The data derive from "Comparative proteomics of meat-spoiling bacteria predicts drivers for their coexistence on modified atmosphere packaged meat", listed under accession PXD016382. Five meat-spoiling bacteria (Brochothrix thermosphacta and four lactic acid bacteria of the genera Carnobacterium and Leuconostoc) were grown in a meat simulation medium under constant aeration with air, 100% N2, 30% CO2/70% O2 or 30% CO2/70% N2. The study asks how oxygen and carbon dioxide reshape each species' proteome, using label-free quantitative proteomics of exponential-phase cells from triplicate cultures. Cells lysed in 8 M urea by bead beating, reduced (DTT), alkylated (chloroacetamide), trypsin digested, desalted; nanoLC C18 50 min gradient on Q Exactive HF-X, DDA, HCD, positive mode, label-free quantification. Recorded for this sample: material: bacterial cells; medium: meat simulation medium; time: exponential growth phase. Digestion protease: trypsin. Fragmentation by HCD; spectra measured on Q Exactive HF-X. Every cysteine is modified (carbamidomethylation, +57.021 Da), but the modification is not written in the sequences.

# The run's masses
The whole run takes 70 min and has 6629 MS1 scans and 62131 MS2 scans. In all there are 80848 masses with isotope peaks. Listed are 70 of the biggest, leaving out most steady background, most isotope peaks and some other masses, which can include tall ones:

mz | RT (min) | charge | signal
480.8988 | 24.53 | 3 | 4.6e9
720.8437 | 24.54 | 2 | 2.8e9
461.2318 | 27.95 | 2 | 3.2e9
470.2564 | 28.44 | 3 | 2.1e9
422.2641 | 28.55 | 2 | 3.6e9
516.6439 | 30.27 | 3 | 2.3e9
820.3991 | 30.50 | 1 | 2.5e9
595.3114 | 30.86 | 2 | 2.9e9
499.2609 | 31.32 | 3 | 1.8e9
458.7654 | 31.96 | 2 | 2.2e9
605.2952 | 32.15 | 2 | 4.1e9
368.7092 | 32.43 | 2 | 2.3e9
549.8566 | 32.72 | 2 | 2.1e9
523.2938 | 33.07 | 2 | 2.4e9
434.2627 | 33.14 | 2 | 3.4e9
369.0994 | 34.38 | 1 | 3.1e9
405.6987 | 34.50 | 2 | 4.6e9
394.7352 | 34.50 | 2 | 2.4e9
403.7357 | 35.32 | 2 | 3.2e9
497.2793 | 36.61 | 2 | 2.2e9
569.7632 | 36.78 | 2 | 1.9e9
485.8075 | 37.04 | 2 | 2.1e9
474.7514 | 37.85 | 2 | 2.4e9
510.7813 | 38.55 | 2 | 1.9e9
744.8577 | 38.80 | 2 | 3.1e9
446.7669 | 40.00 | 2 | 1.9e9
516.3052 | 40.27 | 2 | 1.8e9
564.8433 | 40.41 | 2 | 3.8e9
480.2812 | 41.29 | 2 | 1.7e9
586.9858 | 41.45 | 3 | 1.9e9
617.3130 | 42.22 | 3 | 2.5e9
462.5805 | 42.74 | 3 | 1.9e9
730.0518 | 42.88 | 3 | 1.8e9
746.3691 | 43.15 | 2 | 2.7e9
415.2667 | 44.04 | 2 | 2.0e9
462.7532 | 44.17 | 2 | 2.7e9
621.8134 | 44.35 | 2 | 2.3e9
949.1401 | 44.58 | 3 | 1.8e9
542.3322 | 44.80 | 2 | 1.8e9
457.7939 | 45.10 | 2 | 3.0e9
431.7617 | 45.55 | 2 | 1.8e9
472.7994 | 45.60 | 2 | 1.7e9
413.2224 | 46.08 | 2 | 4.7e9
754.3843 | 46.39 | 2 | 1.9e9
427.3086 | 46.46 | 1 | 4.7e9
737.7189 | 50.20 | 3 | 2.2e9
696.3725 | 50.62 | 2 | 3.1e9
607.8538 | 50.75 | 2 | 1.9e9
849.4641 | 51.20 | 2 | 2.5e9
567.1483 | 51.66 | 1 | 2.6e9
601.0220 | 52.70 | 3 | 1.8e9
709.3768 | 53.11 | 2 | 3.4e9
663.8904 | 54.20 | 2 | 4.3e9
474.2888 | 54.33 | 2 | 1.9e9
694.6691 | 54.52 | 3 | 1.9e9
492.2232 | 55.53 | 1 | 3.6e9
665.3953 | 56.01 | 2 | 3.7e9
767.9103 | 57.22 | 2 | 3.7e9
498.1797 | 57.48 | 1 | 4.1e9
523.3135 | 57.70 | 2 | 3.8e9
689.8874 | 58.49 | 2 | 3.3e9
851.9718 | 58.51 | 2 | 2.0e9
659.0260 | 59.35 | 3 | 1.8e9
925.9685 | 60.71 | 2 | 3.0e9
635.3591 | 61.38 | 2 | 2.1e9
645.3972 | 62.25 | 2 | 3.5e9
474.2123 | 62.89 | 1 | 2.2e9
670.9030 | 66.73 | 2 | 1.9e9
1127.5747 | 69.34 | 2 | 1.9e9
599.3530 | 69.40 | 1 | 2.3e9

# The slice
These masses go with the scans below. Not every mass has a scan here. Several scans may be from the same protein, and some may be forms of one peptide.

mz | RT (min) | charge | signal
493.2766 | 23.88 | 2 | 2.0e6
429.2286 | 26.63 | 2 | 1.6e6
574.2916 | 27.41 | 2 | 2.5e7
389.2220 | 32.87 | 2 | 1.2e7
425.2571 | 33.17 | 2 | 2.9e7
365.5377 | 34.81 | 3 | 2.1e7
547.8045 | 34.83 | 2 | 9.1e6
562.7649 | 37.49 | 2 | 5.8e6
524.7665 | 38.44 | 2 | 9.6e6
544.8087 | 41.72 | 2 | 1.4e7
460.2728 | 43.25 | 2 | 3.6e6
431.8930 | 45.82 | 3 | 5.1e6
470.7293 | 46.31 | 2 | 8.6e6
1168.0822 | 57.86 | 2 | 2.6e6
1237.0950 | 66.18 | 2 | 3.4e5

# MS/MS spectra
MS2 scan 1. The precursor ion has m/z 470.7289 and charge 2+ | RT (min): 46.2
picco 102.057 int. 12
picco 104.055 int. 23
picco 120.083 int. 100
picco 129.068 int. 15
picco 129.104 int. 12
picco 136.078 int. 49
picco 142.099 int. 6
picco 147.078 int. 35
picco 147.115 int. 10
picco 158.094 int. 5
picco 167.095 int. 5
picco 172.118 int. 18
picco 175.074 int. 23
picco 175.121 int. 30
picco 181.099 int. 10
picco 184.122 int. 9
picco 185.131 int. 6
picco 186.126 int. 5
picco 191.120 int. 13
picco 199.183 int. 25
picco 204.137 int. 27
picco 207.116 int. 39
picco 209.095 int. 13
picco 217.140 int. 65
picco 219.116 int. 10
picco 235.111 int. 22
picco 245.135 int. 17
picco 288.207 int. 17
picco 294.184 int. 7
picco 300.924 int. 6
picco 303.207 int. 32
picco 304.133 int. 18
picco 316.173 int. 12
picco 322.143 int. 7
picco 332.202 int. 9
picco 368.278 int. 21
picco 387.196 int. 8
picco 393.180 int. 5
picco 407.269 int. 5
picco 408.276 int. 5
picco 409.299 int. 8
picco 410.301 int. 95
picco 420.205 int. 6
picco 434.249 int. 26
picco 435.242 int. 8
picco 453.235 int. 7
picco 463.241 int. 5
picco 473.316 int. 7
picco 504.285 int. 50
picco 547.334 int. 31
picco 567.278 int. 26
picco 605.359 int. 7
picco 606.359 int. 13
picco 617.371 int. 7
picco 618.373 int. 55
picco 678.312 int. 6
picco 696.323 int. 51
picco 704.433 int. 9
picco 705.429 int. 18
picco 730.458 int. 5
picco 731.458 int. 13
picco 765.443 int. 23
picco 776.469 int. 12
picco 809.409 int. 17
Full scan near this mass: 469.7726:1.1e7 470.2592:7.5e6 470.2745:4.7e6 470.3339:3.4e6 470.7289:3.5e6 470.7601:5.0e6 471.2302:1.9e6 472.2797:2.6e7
Potential peptides:
1) MLEFMNR (99%)
From: tRNA pseudouridine synthase A (truA, A0AAW9JNM2)
What each peak is: E immonium = 102.057 | M immonium = 104.055 | F immonium = 120.083 | y(1)-NH3+ = 158.094 | y(1)+ = 175.121 | a(2)+ = 217.140 | b(2)+ = 245.135 | y(3)+ = 420.205 | y(4)+ = 567.278 | y(5)-H2O+ = 678.312 | y(5)+ = 696.323 | y(6)+ = 809.409
Probably co-isolated: SSFAIMVGK [z=2] - y(1)+ = 147.115 | b(2)+ = 175.074 | y(2)+ = 204.137 | y(3)+ = 303.207 | b(3)+ = 322.143 | b(4)+ = 393.180 | y(4)+ = 434.249 | y(5)+ = 547.334 | y(6)+ = 618.373 | y(7)+ = 765.443

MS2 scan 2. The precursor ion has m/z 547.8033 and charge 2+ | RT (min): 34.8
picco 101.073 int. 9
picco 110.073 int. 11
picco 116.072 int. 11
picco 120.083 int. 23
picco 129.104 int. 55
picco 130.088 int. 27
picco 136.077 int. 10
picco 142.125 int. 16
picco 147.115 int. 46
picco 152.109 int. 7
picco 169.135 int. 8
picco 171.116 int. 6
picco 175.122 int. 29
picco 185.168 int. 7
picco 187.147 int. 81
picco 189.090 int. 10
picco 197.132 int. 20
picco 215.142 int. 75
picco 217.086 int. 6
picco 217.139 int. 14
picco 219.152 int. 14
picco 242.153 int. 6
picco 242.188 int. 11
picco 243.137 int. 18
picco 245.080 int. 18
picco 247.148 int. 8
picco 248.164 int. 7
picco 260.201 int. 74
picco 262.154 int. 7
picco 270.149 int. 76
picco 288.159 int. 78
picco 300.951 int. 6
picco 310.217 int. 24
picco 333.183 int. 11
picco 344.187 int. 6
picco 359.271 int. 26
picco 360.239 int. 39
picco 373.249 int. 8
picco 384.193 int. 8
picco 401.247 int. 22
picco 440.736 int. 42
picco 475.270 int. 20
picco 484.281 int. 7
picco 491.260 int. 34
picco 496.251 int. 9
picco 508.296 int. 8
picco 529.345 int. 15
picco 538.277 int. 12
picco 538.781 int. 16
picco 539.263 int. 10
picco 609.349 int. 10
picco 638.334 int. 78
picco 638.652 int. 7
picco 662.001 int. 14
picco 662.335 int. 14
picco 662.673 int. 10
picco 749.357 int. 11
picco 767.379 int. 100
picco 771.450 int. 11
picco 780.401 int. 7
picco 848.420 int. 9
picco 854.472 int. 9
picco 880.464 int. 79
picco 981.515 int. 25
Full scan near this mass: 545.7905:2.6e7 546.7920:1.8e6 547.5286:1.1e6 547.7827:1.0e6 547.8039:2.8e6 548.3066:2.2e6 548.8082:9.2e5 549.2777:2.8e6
Potential peptides:
1) LTIEYDGKR (85%)
2) ITIEYDGKR (10%)
From: tRNA pseudouridine synthase A (truA, A0AAW9JNM2)
What each peak is under the best match: Y immonium = 136.077 | y(1)+ = 175.122 | a(2)+ = 187.147 | b(2)-H2O+ = 197.132 | b(2)+ = 215.142 | internal IE = 243.137 | b(3)-H2O+ = 310.217 | internal TIE = 344.187 | y(3)+ = 360.239 | y(6)++ = 384.193 | y(7)++ = 440.736 | y(4)+ = 475.270 | y(8)++ = 491.260 | y(5)+ = 638.334 | y(6)+ = 767.379 | y(7)+ = 880.464 | y(8)+ = 981.515

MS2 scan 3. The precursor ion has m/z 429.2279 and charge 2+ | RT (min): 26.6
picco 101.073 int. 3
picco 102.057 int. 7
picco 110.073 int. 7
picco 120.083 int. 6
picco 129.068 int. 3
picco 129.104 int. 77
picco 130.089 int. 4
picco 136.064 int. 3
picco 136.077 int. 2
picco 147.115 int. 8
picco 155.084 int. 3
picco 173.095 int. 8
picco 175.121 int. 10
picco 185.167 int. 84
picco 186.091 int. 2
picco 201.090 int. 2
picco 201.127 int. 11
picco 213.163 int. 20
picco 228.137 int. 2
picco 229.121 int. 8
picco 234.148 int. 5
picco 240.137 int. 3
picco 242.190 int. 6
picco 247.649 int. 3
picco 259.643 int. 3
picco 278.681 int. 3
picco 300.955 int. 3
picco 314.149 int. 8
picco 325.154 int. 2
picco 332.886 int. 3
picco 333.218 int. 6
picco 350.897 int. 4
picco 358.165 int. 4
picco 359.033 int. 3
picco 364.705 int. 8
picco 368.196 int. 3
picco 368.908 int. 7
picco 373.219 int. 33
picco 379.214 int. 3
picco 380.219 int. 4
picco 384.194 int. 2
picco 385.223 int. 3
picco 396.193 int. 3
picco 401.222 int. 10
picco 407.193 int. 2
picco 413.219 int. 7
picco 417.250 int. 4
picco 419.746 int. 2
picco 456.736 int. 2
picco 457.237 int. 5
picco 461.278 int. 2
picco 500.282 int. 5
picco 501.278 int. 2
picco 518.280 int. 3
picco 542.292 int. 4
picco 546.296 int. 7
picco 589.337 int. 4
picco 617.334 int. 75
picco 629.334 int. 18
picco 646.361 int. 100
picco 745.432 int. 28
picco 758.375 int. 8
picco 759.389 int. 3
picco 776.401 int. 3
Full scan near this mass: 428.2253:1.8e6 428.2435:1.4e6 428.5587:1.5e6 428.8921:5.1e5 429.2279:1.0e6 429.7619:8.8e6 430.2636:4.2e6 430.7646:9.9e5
Potential peptides:
1) VEEVPER (90%)
From: tRNA pseudouridine synthase A (truA, A0AAW9JNM2)
What each peak is: E immonium = 102.057 | y(1)+ = 175.121 | a(2)+ = 201.127 | b(2)+ = 229.121 | b(3)+ = 358.165 | y(3)-NH3+ = 384.194 | y(3)+ = 401.222 | b(4)+ = 457.237 | y(4)+ = 500.282 | y(5)+ = 629.334 | y(6)+ = 758.375

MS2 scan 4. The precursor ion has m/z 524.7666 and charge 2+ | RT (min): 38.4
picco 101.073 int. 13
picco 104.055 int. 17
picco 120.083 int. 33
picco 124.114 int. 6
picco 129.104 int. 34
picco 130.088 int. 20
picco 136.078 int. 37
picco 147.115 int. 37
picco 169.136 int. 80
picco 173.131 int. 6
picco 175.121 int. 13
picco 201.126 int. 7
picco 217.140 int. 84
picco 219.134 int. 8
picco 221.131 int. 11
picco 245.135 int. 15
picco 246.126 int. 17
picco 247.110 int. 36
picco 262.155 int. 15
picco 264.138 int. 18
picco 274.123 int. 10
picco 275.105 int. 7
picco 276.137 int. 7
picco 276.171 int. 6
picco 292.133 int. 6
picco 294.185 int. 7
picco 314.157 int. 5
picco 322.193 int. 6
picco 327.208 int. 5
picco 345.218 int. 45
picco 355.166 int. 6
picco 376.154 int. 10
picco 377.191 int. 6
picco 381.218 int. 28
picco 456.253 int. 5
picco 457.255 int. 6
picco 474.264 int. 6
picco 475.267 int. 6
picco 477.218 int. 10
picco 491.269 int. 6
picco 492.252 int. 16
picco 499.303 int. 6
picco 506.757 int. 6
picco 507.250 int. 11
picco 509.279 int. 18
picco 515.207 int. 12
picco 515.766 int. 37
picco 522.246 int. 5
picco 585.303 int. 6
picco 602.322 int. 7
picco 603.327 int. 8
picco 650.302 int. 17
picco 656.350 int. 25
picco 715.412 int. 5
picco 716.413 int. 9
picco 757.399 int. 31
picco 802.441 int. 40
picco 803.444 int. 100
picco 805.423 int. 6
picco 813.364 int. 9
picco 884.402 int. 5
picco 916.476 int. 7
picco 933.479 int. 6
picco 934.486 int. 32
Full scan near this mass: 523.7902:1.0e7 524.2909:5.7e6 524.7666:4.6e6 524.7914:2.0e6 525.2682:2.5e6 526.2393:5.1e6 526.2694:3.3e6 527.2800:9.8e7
Potential peptides:
1) QYTFQYAK (99%)
From: tRNA pseudouridine synthase A (truA, A0AAW9JNM2)
What each peak is: a(1)+ = 101.073 | F immonium = 120.083 | y(1)-H2O+ = 129.104 | y(1)-NH3+ = 130.088 | Y immonium = 136.078 | y(1)+ = 147.115 | y(2)-NH3+ = 201.126 | a(2)+ = 264.138 | b(2)-H2O+ = 274.123 | b(2)-NH3+ = 275.105 | b(2)+ = 292.133 | b(3)-NH3+ = 376.154 | y(3)+ = 381.218 | y(4)-H2O+ = 491.269 | y(4)-NH3+ = 492.252 | y(4)+ = 509.279 | b(4)-H2O+ = 522.246 | b(5)-H2O+ = 650.302 | y(5)+ = 656.350 | y(6)+ = 757.399 | b(6)-H2O+ = 813.364 | b(7)-H2O+ = 884.402
Probably co-isolated: IMSLQEPTK [z=2] - b(2)+ = 245.135 | y(3)+ = 345.218 | y(4)+ = 474.264 | y(5)+ = 602.322 | y(6)+ = 715.412 | y(7)+ = 802.441 | y(8)+ = 933.479

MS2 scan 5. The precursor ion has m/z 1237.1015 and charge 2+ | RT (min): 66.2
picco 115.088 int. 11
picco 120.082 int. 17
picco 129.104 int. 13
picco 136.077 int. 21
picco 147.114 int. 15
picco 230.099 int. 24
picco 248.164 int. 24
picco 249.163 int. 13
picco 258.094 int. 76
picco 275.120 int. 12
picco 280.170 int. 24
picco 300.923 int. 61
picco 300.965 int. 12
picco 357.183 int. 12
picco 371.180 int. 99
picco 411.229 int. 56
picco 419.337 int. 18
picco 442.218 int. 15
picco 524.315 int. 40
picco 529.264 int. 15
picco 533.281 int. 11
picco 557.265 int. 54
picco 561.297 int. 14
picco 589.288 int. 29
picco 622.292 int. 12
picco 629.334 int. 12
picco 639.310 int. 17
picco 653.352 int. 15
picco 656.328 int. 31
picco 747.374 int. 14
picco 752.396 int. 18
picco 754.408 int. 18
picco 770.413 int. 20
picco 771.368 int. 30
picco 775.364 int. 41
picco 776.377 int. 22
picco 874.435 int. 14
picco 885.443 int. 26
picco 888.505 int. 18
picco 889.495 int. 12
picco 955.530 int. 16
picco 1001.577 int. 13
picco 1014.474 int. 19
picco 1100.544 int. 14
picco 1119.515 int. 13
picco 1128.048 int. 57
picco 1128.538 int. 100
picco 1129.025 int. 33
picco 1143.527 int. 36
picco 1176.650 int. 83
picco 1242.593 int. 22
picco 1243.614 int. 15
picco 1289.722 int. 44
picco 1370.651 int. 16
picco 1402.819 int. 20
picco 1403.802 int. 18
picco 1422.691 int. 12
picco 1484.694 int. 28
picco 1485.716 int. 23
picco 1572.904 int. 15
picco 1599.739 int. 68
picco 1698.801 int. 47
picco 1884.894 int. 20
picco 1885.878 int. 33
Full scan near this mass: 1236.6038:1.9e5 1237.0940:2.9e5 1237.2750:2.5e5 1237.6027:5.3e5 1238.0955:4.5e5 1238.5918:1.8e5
Potential peptides:
1) FAPCLWVDNQVEEMTELYTK (90%)
From: VOC family protein (RAK27_11025, A0AAW9K679)
What each peak is: F immonium = 120.082 | y(1)-H2O+ = 129.104 | Y immonium = 136.077 | y(1)+ = 147.114 | y(2)+ = 248.164 | internal QVE = 357.183 | internal PCL = 371.180 | y(3)+ = 411.229 | internal APCL = 442.218 | y(4)+ = 524.315 | b(5)+ = 589.288 | y(5)+ = 653.352 | internal PCLWV = 656.328 | a(6)+ = 747.374 | y(6)+ = 754.408 | b(6)+ = 775.364 | b(7)+ = 874.435 | y(7)+ = 885.443 | y(8)+ = 1014.474 | y(18)-NH3++ = 1119.515 | y(18)++ = 1128.048 | y(9)+ = 1143.527 | y(10)+ = 1242.593 | y(11)+ = 1370.651 | y(12)+ = 1484.694 | y(13)+ = 1599.739 | y(14)+ = 1698.801 | y(15)+ = 1884.894

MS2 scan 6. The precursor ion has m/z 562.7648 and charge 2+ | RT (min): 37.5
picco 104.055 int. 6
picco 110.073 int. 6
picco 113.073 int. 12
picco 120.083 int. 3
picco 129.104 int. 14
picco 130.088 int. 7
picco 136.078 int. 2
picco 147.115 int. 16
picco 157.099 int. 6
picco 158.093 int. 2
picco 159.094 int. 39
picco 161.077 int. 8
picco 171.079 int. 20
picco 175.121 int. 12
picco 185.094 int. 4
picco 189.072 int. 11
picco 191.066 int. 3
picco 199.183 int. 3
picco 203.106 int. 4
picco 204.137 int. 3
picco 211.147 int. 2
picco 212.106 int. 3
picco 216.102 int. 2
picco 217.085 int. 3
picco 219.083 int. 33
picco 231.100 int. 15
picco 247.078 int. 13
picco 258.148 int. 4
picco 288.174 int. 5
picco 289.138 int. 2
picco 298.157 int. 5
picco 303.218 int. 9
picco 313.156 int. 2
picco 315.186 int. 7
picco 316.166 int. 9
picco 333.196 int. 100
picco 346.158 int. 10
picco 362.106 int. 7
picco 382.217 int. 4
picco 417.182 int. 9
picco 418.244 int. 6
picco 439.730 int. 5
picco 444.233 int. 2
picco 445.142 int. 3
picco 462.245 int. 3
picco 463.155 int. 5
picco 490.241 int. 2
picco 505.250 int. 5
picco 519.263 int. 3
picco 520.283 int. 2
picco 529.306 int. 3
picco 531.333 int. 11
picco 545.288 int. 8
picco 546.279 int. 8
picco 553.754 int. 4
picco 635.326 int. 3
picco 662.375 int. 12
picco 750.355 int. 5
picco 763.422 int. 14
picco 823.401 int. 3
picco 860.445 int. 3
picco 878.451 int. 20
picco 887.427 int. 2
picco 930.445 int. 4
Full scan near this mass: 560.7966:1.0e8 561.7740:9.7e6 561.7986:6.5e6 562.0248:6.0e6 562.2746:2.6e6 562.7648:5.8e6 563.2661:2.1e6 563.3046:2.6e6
Potential peptides:
1) DMDTMLDRK (99%)
From: VOC family protein (RAK27_11025, A0AAW9K679)
What each peak is: M immonium = 104.055 | y(1)-H2O+ = 129.104 | y(1)-NH3+ = 130.088 | y(1)+ = 147.115 | a(2)+ = 219.083 | b(2)+ = 247.078 | y(2)+ = 303.218 | b(3)+ = 362.106 | y(6)++ = 382.217 | y(3)+ = 418.244 | y(7)++ = 439.730 | b(4)-H2O+ = 445.142 | b(4)+ = 463.155 | y(8)++ = 505.250 | y(4)+ = 531.333 | precursor-H2O++ = 553.754 | y(5)+ = 662.375 | y(6)+ = 763.422 | y(7)-H2O+ = 860.445 | y(7)+ = 878.451

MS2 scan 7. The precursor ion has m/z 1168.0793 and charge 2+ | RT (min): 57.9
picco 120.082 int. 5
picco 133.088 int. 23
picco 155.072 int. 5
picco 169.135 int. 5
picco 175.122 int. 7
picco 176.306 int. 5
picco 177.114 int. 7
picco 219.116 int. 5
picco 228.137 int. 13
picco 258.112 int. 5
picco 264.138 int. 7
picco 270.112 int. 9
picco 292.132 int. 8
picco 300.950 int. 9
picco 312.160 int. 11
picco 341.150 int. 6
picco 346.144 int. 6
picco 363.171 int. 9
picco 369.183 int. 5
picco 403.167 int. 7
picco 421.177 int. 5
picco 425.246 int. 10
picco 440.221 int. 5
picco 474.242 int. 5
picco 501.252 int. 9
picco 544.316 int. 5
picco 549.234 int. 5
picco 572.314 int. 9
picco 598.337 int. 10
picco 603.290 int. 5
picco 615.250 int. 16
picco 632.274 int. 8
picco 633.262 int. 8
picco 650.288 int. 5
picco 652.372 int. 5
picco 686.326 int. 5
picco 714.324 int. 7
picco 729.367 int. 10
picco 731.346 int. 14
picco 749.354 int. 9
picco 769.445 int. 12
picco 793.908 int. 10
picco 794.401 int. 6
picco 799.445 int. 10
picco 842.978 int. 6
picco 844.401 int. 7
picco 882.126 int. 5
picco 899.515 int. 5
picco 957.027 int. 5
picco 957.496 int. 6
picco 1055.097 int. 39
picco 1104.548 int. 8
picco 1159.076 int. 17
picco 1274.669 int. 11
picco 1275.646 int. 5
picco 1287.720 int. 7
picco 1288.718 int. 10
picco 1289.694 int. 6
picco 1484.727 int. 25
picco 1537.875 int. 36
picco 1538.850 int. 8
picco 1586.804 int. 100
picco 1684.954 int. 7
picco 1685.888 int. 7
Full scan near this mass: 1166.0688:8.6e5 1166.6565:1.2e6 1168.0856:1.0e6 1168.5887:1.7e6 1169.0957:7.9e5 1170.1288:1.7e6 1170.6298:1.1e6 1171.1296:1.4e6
Potential peptides:
1) QYAGETVPSQGLFLDEVYYR (90%)
From: tRNA pseudouridine synthase A (truA, A0AAW9JNM2)
What each peak is: F immonium = 120.082 | y(1)+ = 175.122 | internal AGE = 258.112 | a(2)+ = 264.138 | b(2)+ = 292.132 | b(3)-NH3+ = 346.144 | b(3)+ = 363.171 | b(4)-NH3+ = 403.167 | internal YAGE = 421.177 | y(3)+ = 501.252 | b(5)+ = 549.234 | b(6)-H2O+ = 632.274 | b(6)-NH3+ = 633.262 | b(6)+ = 650.288 | y(5)+ = 729.367 | b(7)-H2O+ = 731.346 | b(7)+ = 749.354 | y(13)++ = 793.908 | y(6)+ = 844.401 | y(8)+ = 1104.548 | precursor-H2O++ = 1159.076 | y(10)+ = 1274.669 | y(13)+ = 1586.804 | y(14)+ = 1685.888

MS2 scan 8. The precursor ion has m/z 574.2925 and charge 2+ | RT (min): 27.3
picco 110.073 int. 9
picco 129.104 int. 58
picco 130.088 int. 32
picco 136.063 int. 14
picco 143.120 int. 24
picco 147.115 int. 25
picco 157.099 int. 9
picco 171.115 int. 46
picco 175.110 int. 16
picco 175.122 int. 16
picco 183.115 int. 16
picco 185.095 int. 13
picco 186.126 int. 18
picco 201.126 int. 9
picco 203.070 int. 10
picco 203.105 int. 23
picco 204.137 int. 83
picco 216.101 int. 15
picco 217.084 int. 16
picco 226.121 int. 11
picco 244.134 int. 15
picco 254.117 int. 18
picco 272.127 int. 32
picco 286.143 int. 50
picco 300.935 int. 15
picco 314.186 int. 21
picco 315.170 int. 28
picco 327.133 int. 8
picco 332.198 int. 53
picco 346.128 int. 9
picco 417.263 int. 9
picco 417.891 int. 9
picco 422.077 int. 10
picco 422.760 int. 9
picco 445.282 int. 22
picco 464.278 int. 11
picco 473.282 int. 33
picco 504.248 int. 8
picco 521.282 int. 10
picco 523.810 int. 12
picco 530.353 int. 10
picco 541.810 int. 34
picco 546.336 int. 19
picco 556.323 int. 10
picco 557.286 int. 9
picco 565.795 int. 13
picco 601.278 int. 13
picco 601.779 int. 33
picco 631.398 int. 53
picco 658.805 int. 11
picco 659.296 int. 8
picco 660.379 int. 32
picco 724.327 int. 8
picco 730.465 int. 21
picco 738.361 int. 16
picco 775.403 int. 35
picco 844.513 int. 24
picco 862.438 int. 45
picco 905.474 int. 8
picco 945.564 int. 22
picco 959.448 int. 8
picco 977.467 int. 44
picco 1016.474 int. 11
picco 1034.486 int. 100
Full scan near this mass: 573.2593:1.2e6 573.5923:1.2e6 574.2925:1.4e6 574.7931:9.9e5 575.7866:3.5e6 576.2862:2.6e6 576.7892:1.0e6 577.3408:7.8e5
Potential peptides:
1) LGDSDNTIQGK (99%)
From: tRNA pseudouridine synthase A (truA, A0AAW9JNM2)
What each peak is: y(1)-H2O+ = 129.104 | y(1)-NH3+ = 130.088 | a(2)+ = 143.120 | y(1)+ = 147.115 | b(2)+ = 171.115 | y(2)-H2O+ = 186.126 | internal DS = 203.070 | y(2)+ = 204.137 | internal NT = 216.101 | b(3)+ = 286.143 | y(3)-H2O+ = 314.186 | y(3)-NH3+ = 315.170 | y(3)+ = 332.198 | y(4)+ = 445.282 | y(5)+ = 546.336 | y(6)+ = 660.379 | y(7)+ = 775.403 | y(8)+ = 862.438 | y(9)-H2O+ = 959.448 | y(9)+ = 977.467 | y(10)-H2O+ = 1016.474 | y(10)+ = 1034.486

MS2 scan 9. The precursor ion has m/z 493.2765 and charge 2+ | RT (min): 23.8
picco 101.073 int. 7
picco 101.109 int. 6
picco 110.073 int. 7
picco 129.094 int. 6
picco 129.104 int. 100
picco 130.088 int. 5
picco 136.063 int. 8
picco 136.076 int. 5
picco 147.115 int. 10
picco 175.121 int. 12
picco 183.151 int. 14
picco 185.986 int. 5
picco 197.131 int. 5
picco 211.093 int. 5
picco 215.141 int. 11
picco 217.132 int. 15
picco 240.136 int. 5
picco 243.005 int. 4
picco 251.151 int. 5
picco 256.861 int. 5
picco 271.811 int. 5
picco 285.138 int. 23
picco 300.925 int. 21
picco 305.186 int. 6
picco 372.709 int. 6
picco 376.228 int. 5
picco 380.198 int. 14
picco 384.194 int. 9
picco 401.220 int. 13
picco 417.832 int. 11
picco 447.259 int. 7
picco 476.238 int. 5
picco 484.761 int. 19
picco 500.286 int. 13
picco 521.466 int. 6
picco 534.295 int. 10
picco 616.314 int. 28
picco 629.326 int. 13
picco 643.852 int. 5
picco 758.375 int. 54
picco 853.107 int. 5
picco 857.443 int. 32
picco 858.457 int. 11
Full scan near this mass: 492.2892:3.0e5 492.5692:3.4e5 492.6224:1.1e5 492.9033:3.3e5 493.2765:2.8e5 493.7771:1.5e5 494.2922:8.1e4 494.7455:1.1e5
Against scan 3, the neutral mass is about 128.10 Da heavier. The peaks in common include that scan's y(1)+, y(3)+, y(4)+, y(5)+ and y(6)+.
Potential peptides:
1) KVEEVPER (99%)
From: tRNA pseudouridine synthase A (truA, A0AAW9JNM2)
What each peak is: a(1)+ = 101.109 | y(1)+ = 175.121 | y(3)-NH3+ = 384.194 | y(3)+ = 401.220 | precursor-NH3++ = 484.761 | y(4)+ = 500.286 | y(5)+ = 629.326 | y(6)+ = 758.375 | y(7)+ = 857.443

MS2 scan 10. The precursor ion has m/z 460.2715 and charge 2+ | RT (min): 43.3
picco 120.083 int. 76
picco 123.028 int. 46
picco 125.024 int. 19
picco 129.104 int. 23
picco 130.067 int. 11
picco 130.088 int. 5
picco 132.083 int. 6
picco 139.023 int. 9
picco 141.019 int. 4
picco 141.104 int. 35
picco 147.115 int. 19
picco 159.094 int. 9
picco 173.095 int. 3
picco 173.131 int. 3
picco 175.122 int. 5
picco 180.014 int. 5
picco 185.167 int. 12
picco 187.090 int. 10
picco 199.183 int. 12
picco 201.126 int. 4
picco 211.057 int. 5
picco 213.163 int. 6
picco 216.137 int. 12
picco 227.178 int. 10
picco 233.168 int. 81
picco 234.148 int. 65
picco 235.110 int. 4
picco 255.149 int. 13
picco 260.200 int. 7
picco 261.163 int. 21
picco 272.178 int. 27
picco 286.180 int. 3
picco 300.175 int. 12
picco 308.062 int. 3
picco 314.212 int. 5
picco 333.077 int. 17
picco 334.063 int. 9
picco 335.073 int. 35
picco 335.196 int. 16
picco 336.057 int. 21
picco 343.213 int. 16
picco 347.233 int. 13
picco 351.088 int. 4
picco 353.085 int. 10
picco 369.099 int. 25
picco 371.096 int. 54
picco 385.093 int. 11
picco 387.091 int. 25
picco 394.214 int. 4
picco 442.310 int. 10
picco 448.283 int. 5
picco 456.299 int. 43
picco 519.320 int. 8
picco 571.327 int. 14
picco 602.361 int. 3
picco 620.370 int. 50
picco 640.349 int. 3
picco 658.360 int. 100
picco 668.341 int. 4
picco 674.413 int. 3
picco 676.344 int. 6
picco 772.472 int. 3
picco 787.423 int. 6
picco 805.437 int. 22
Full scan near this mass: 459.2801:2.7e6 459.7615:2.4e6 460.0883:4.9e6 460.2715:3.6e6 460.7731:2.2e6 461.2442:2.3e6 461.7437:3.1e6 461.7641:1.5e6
Potential peptides:
1) LWTAITSK (99%)
From: VOC family protein (RAK27_11025, A0AAW9K679)
What each peak is: y(1)-H2O+ = 129.104 | y(1)-NH3+ = 130.088 | y(1)+ = 147.115 | W immonium = 159.094 | y(2)-H2O+ = 216.137 | y(2)+ = 234.148 | a(2)+ = 272.178 | internal TAI = 286.180 | b(2)+ = 300.175 | y(3)+ = 335.196 | y(4)+ = 448.283 | y(5)+ = 519.320 | y(6)-H2O+ = 602.361 | y(6)+ = 620.370
Probably co-isolated: LFSDIAPR [z=2] - y(1)+ = 175.122 | b(2)+ = 261.163 | y(3)+ = 343.213 | y(4)+ = 456.299 | y(5)+ = 571.327 | y(6)+ = 658.360 | y(7)+ = 805.437

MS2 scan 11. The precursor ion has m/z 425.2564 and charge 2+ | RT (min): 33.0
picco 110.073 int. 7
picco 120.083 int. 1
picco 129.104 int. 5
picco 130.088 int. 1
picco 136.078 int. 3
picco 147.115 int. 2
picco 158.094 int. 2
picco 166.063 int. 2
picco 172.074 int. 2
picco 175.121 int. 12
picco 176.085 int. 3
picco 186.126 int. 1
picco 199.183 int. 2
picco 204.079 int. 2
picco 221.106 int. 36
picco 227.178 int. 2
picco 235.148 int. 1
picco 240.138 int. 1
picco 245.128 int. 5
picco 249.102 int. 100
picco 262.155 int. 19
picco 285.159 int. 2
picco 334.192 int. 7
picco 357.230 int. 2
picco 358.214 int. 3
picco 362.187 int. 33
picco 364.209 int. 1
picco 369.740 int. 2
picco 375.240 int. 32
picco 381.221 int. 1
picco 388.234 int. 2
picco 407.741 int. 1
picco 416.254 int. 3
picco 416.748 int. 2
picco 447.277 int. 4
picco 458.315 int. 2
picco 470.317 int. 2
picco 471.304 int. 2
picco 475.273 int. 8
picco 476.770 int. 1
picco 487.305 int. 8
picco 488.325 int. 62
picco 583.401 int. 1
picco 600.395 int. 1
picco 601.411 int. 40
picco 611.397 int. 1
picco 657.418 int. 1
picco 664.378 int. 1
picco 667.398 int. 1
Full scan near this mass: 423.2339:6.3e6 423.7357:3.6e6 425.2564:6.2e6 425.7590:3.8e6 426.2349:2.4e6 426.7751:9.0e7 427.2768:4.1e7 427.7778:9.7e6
Potential peptides: unassigned

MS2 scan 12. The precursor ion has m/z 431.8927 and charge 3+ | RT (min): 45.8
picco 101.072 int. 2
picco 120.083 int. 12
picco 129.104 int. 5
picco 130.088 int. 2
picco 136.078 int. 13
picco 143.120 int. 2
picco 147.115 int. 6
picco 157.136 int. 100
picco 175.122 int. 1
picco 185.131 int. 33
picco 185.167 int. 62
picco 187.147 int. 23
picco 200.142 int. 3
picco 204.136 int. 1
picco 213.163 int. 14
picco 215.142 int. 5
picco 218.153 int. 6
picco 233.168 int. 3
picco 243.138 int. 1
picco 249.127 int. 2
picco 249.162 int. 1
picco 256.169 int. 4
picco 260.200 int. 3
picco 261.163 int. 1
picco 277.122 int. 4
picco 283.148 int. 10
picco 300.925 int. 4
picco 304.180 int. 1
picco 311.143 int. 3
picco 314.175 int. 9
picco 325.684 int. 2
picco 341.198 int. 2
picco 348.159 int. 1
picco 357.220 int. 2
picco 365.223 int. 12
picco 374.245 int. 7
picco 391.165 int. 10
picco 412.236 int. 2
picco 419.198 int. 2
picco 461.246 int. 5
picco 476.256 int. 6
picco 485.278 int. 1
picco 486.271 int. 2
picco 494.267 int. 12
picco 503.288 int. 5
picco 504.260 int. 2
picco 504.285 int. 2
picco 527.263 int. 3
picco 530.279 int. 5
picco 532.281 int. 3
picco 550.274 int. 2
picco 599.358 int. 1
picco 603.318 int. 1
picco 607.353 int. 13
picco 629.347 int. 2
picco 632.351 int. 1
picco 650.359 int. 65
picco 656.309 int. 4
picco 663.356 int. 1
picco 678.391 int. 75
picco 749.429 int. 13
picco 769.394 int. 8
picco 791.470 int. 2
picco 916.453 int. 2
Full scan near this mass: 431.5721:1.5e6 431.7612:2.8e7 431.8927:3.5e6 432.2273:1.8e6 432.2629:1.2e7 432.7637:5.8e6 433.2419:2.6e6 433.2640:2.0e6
Potential peptides:
1) TLYFLEDAHGK (90%)
From: VOC family protein (RAK27_11025, A0AAW9K679)
What each peak is: F immonium = 120.083 | y(1)-H2O+ = 129.104 | y(1)-NH3+ = 130.088 | Y immonium = 136.078 | y(1)+ = 147.115 | a(2)+ = 187.147 | y(2)+ = 204.136 | b(2)+ = 215.142 | y(3)+ = 341.198 | y(4)+ = 412.236 | y(5)+ = 527.263 | y(6)+ = 656.309 | y(7)+ = 769.394
Probably co-isolated: LVFENLK [z=2] - b(2)+ = 213.163 | y(2)+ = 260.200 | y(3)+ = 374.245 | y(4)+ = 503.288 | b(5)+ = 603.318 | y(5)+ = 650.359 | y(6)+ = 749.429

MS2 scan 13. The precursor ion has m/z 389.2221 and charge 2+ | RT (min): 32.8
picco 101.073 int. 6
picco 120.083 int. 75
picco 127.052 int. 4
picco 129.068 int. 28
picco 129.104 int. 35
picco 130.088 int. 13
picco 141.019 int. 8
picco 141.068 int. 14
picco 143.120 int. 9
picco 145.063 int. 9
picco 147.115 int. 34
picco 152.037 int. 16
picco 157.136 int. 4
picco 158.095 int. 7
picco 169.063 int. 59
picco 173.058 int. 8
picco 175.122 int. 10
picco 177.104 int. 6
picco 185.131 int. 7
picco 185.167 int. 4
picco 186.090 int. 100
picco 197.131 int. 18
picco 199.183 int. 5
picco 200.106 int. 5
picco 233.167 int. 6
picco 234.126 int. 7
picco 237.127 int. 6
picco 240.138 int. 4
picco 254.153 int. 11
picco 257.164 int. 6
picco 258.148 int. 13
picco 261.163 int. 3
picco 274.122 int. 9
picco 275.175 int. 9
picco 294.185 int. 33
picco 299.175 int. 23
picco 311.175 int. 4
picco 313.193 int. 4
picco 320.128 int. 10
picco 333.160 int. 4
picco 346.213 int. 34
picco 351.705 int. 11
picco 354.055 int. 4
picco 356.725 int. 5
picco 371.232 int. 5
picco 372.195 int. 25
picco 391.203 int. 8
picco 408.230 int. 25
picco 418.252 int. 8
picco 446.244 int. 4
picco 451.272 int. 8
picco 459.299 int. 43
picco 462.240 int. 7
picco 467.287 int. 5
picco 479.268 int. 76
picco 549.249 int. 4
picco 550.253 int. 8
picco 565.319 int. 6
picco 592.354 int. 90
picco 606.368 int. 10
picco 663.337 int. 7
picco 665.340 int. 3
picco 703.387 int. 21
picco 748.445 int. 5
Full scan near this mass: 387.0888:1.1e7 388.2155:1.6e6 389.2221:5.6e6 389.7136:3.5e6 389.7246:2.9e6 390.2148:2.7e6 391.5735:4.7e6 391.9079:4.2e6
Potential peptides:
1) GQIANFK (99%)
From: tRNA pseudouridine synthase A (truA, A0AAW9JNM2)
What each peak is: Q immonium = 101.073 | F immonium = 120.083 | y(1)-H2O+ = 129.104 | y(1)-NH3+ = 130.088 | y(1)+ = 147.115 | internal IA-CO = 157.136 | a(2)+ = 158.095 | b(2)-NH3+ = 169.063 | internal IA = 185.131 | b(2)+ = 186.090 | y(4)++ = 240.138 | y(2)+ = 294.185 | b(3)+ = 299.175 | internal QIA = 313.193 | internal ANF = 333.160 | y(3)-NH3+ = 391.203 | y(3)+ = 408.230 | internal IANF = 446.244 | y(4)-NH3+ = 462.240 | y(4)+ = 479.268 | y(5)+ = 592.354 | y(6)-NH3+ = 703.387

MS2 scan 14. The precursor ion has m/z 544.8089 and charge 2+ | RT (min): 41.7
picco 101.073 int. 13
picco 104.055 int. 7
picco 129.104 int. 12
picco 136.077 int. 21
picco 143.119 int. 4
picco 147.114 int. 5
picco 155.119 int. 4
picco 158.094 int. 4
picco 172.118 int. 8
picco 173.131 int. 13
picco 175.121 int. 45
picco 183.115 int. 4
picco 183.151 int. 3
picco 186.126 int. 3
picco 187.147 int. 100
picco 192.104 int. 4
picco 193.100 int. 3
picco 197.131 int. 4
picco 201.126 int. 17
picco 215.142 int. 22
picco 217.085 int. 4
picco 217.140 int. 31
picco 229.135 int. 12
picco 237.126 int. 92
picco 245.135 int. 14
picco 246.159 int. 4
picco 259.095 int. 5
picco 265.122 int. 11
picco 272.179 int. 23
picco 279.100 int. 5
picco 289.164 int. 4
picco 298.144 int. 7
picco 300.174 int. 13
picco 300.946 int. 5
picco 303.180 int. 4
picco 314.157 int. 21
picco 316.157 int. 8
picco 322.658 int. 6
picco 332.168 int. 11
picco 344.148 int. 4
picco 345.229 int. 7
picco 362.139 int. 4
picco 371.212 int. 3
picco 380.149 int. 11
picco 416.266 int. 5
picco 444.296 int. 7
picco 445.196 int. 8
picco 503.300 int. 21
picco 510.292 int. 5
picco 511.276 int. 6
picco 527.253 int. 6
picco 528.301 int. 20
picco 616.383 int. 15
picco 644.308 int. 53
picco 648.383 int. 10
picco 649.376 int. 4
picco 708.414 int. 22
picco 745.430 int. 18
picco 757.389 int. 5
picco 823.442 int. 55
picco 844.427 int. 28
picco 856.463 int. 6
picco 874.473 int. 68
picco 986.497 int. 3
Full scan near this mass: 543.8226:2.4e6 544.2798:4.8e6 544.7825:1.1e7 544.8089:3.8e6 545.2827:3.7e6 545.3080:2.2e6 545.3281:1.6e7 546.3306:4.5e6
Potential peptides:
1) TIEELSIQR (99%)
From: tRNA pseudouridine synthase A (truA, A0AAW9JNM2)
What each peak is: Q immonium = 101.073 | y(1)-NH3+ = 158.094 | y(1)+ = 175.121 | a(2)+ = 187.147 | b(2)-H2O+ = 197.131 | b(2)+ = 215.142 | y(2)+ = 303.180 | y(3)+ = 416.266 | y(4)+ = 503.300 | y(5)+ = 616.383 | y(6)+ = 745.430 | y(7)-H2O+ = 856.463 | y(7)+ = 874.473
Probably co-isolated: TYDYTVGIR [z=2] - b(2)+ = 265.122 | y(3)+ = 345.229 | b(3)+ = 380.149 | y(4)+ = 444.296 | y(6)+ = 708.414 | y(7)+ = 823.442

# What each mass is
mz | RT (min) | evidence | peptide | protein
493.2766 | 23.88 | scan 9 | KVEEVPER | truA
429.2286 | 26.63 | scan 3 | VEEVPER | truA
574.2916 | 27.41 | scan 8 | LGDSDNTIQGK | truA
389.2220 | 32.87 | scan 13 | GQIANFK | truA
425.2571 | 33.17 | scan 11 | no label | -
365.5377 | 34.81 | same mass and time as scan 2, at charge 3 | LTIEYDGKR | truA
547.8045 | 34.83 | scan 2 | LTIEYDGKR | truA
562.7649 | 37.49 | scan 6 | DMDTMLDRK | VOC family protein (A0AAW9K679)
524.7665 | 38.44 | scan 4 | QYTFQYAK | truA
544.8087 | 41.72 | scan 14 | TIEELSIQR | truA
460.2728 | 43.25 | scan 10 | LWTAITSK | VOC family protein (A0AAW9K679)
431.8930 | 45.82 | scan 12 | TLYFLEDAHGK | VOC family protein (A0AAW9K679)
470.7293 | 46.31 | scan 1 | MLEFMNR | truA
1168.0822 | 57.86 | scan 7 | QYAGETVPSQGLFLDEVYYR | truA
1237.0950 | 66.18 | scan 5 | FAPCLWVDNQVEEMTELYTK | VOC family protein (A0AAW9K679)

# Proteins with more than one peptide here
- Scans 1, 2, 3, 4, 7, 8, 9, 13 and 14: 9 peptides of tRNA pseudouridine synthase A (truA, A0AAW9JNM2). These scans cover residues 6-14, 21-31, 60-66, 76-82, 92-99, 127-134, 170-178 and 227-246 of its 246 residues.
- Scans 5, 6, 10 and 12: 4 peptides of VOC family protein (RAK27_11025, A0AAW9K679). These scans cover residues 5-24, 34-44, 222-229 and 252-260 of its 290 residues.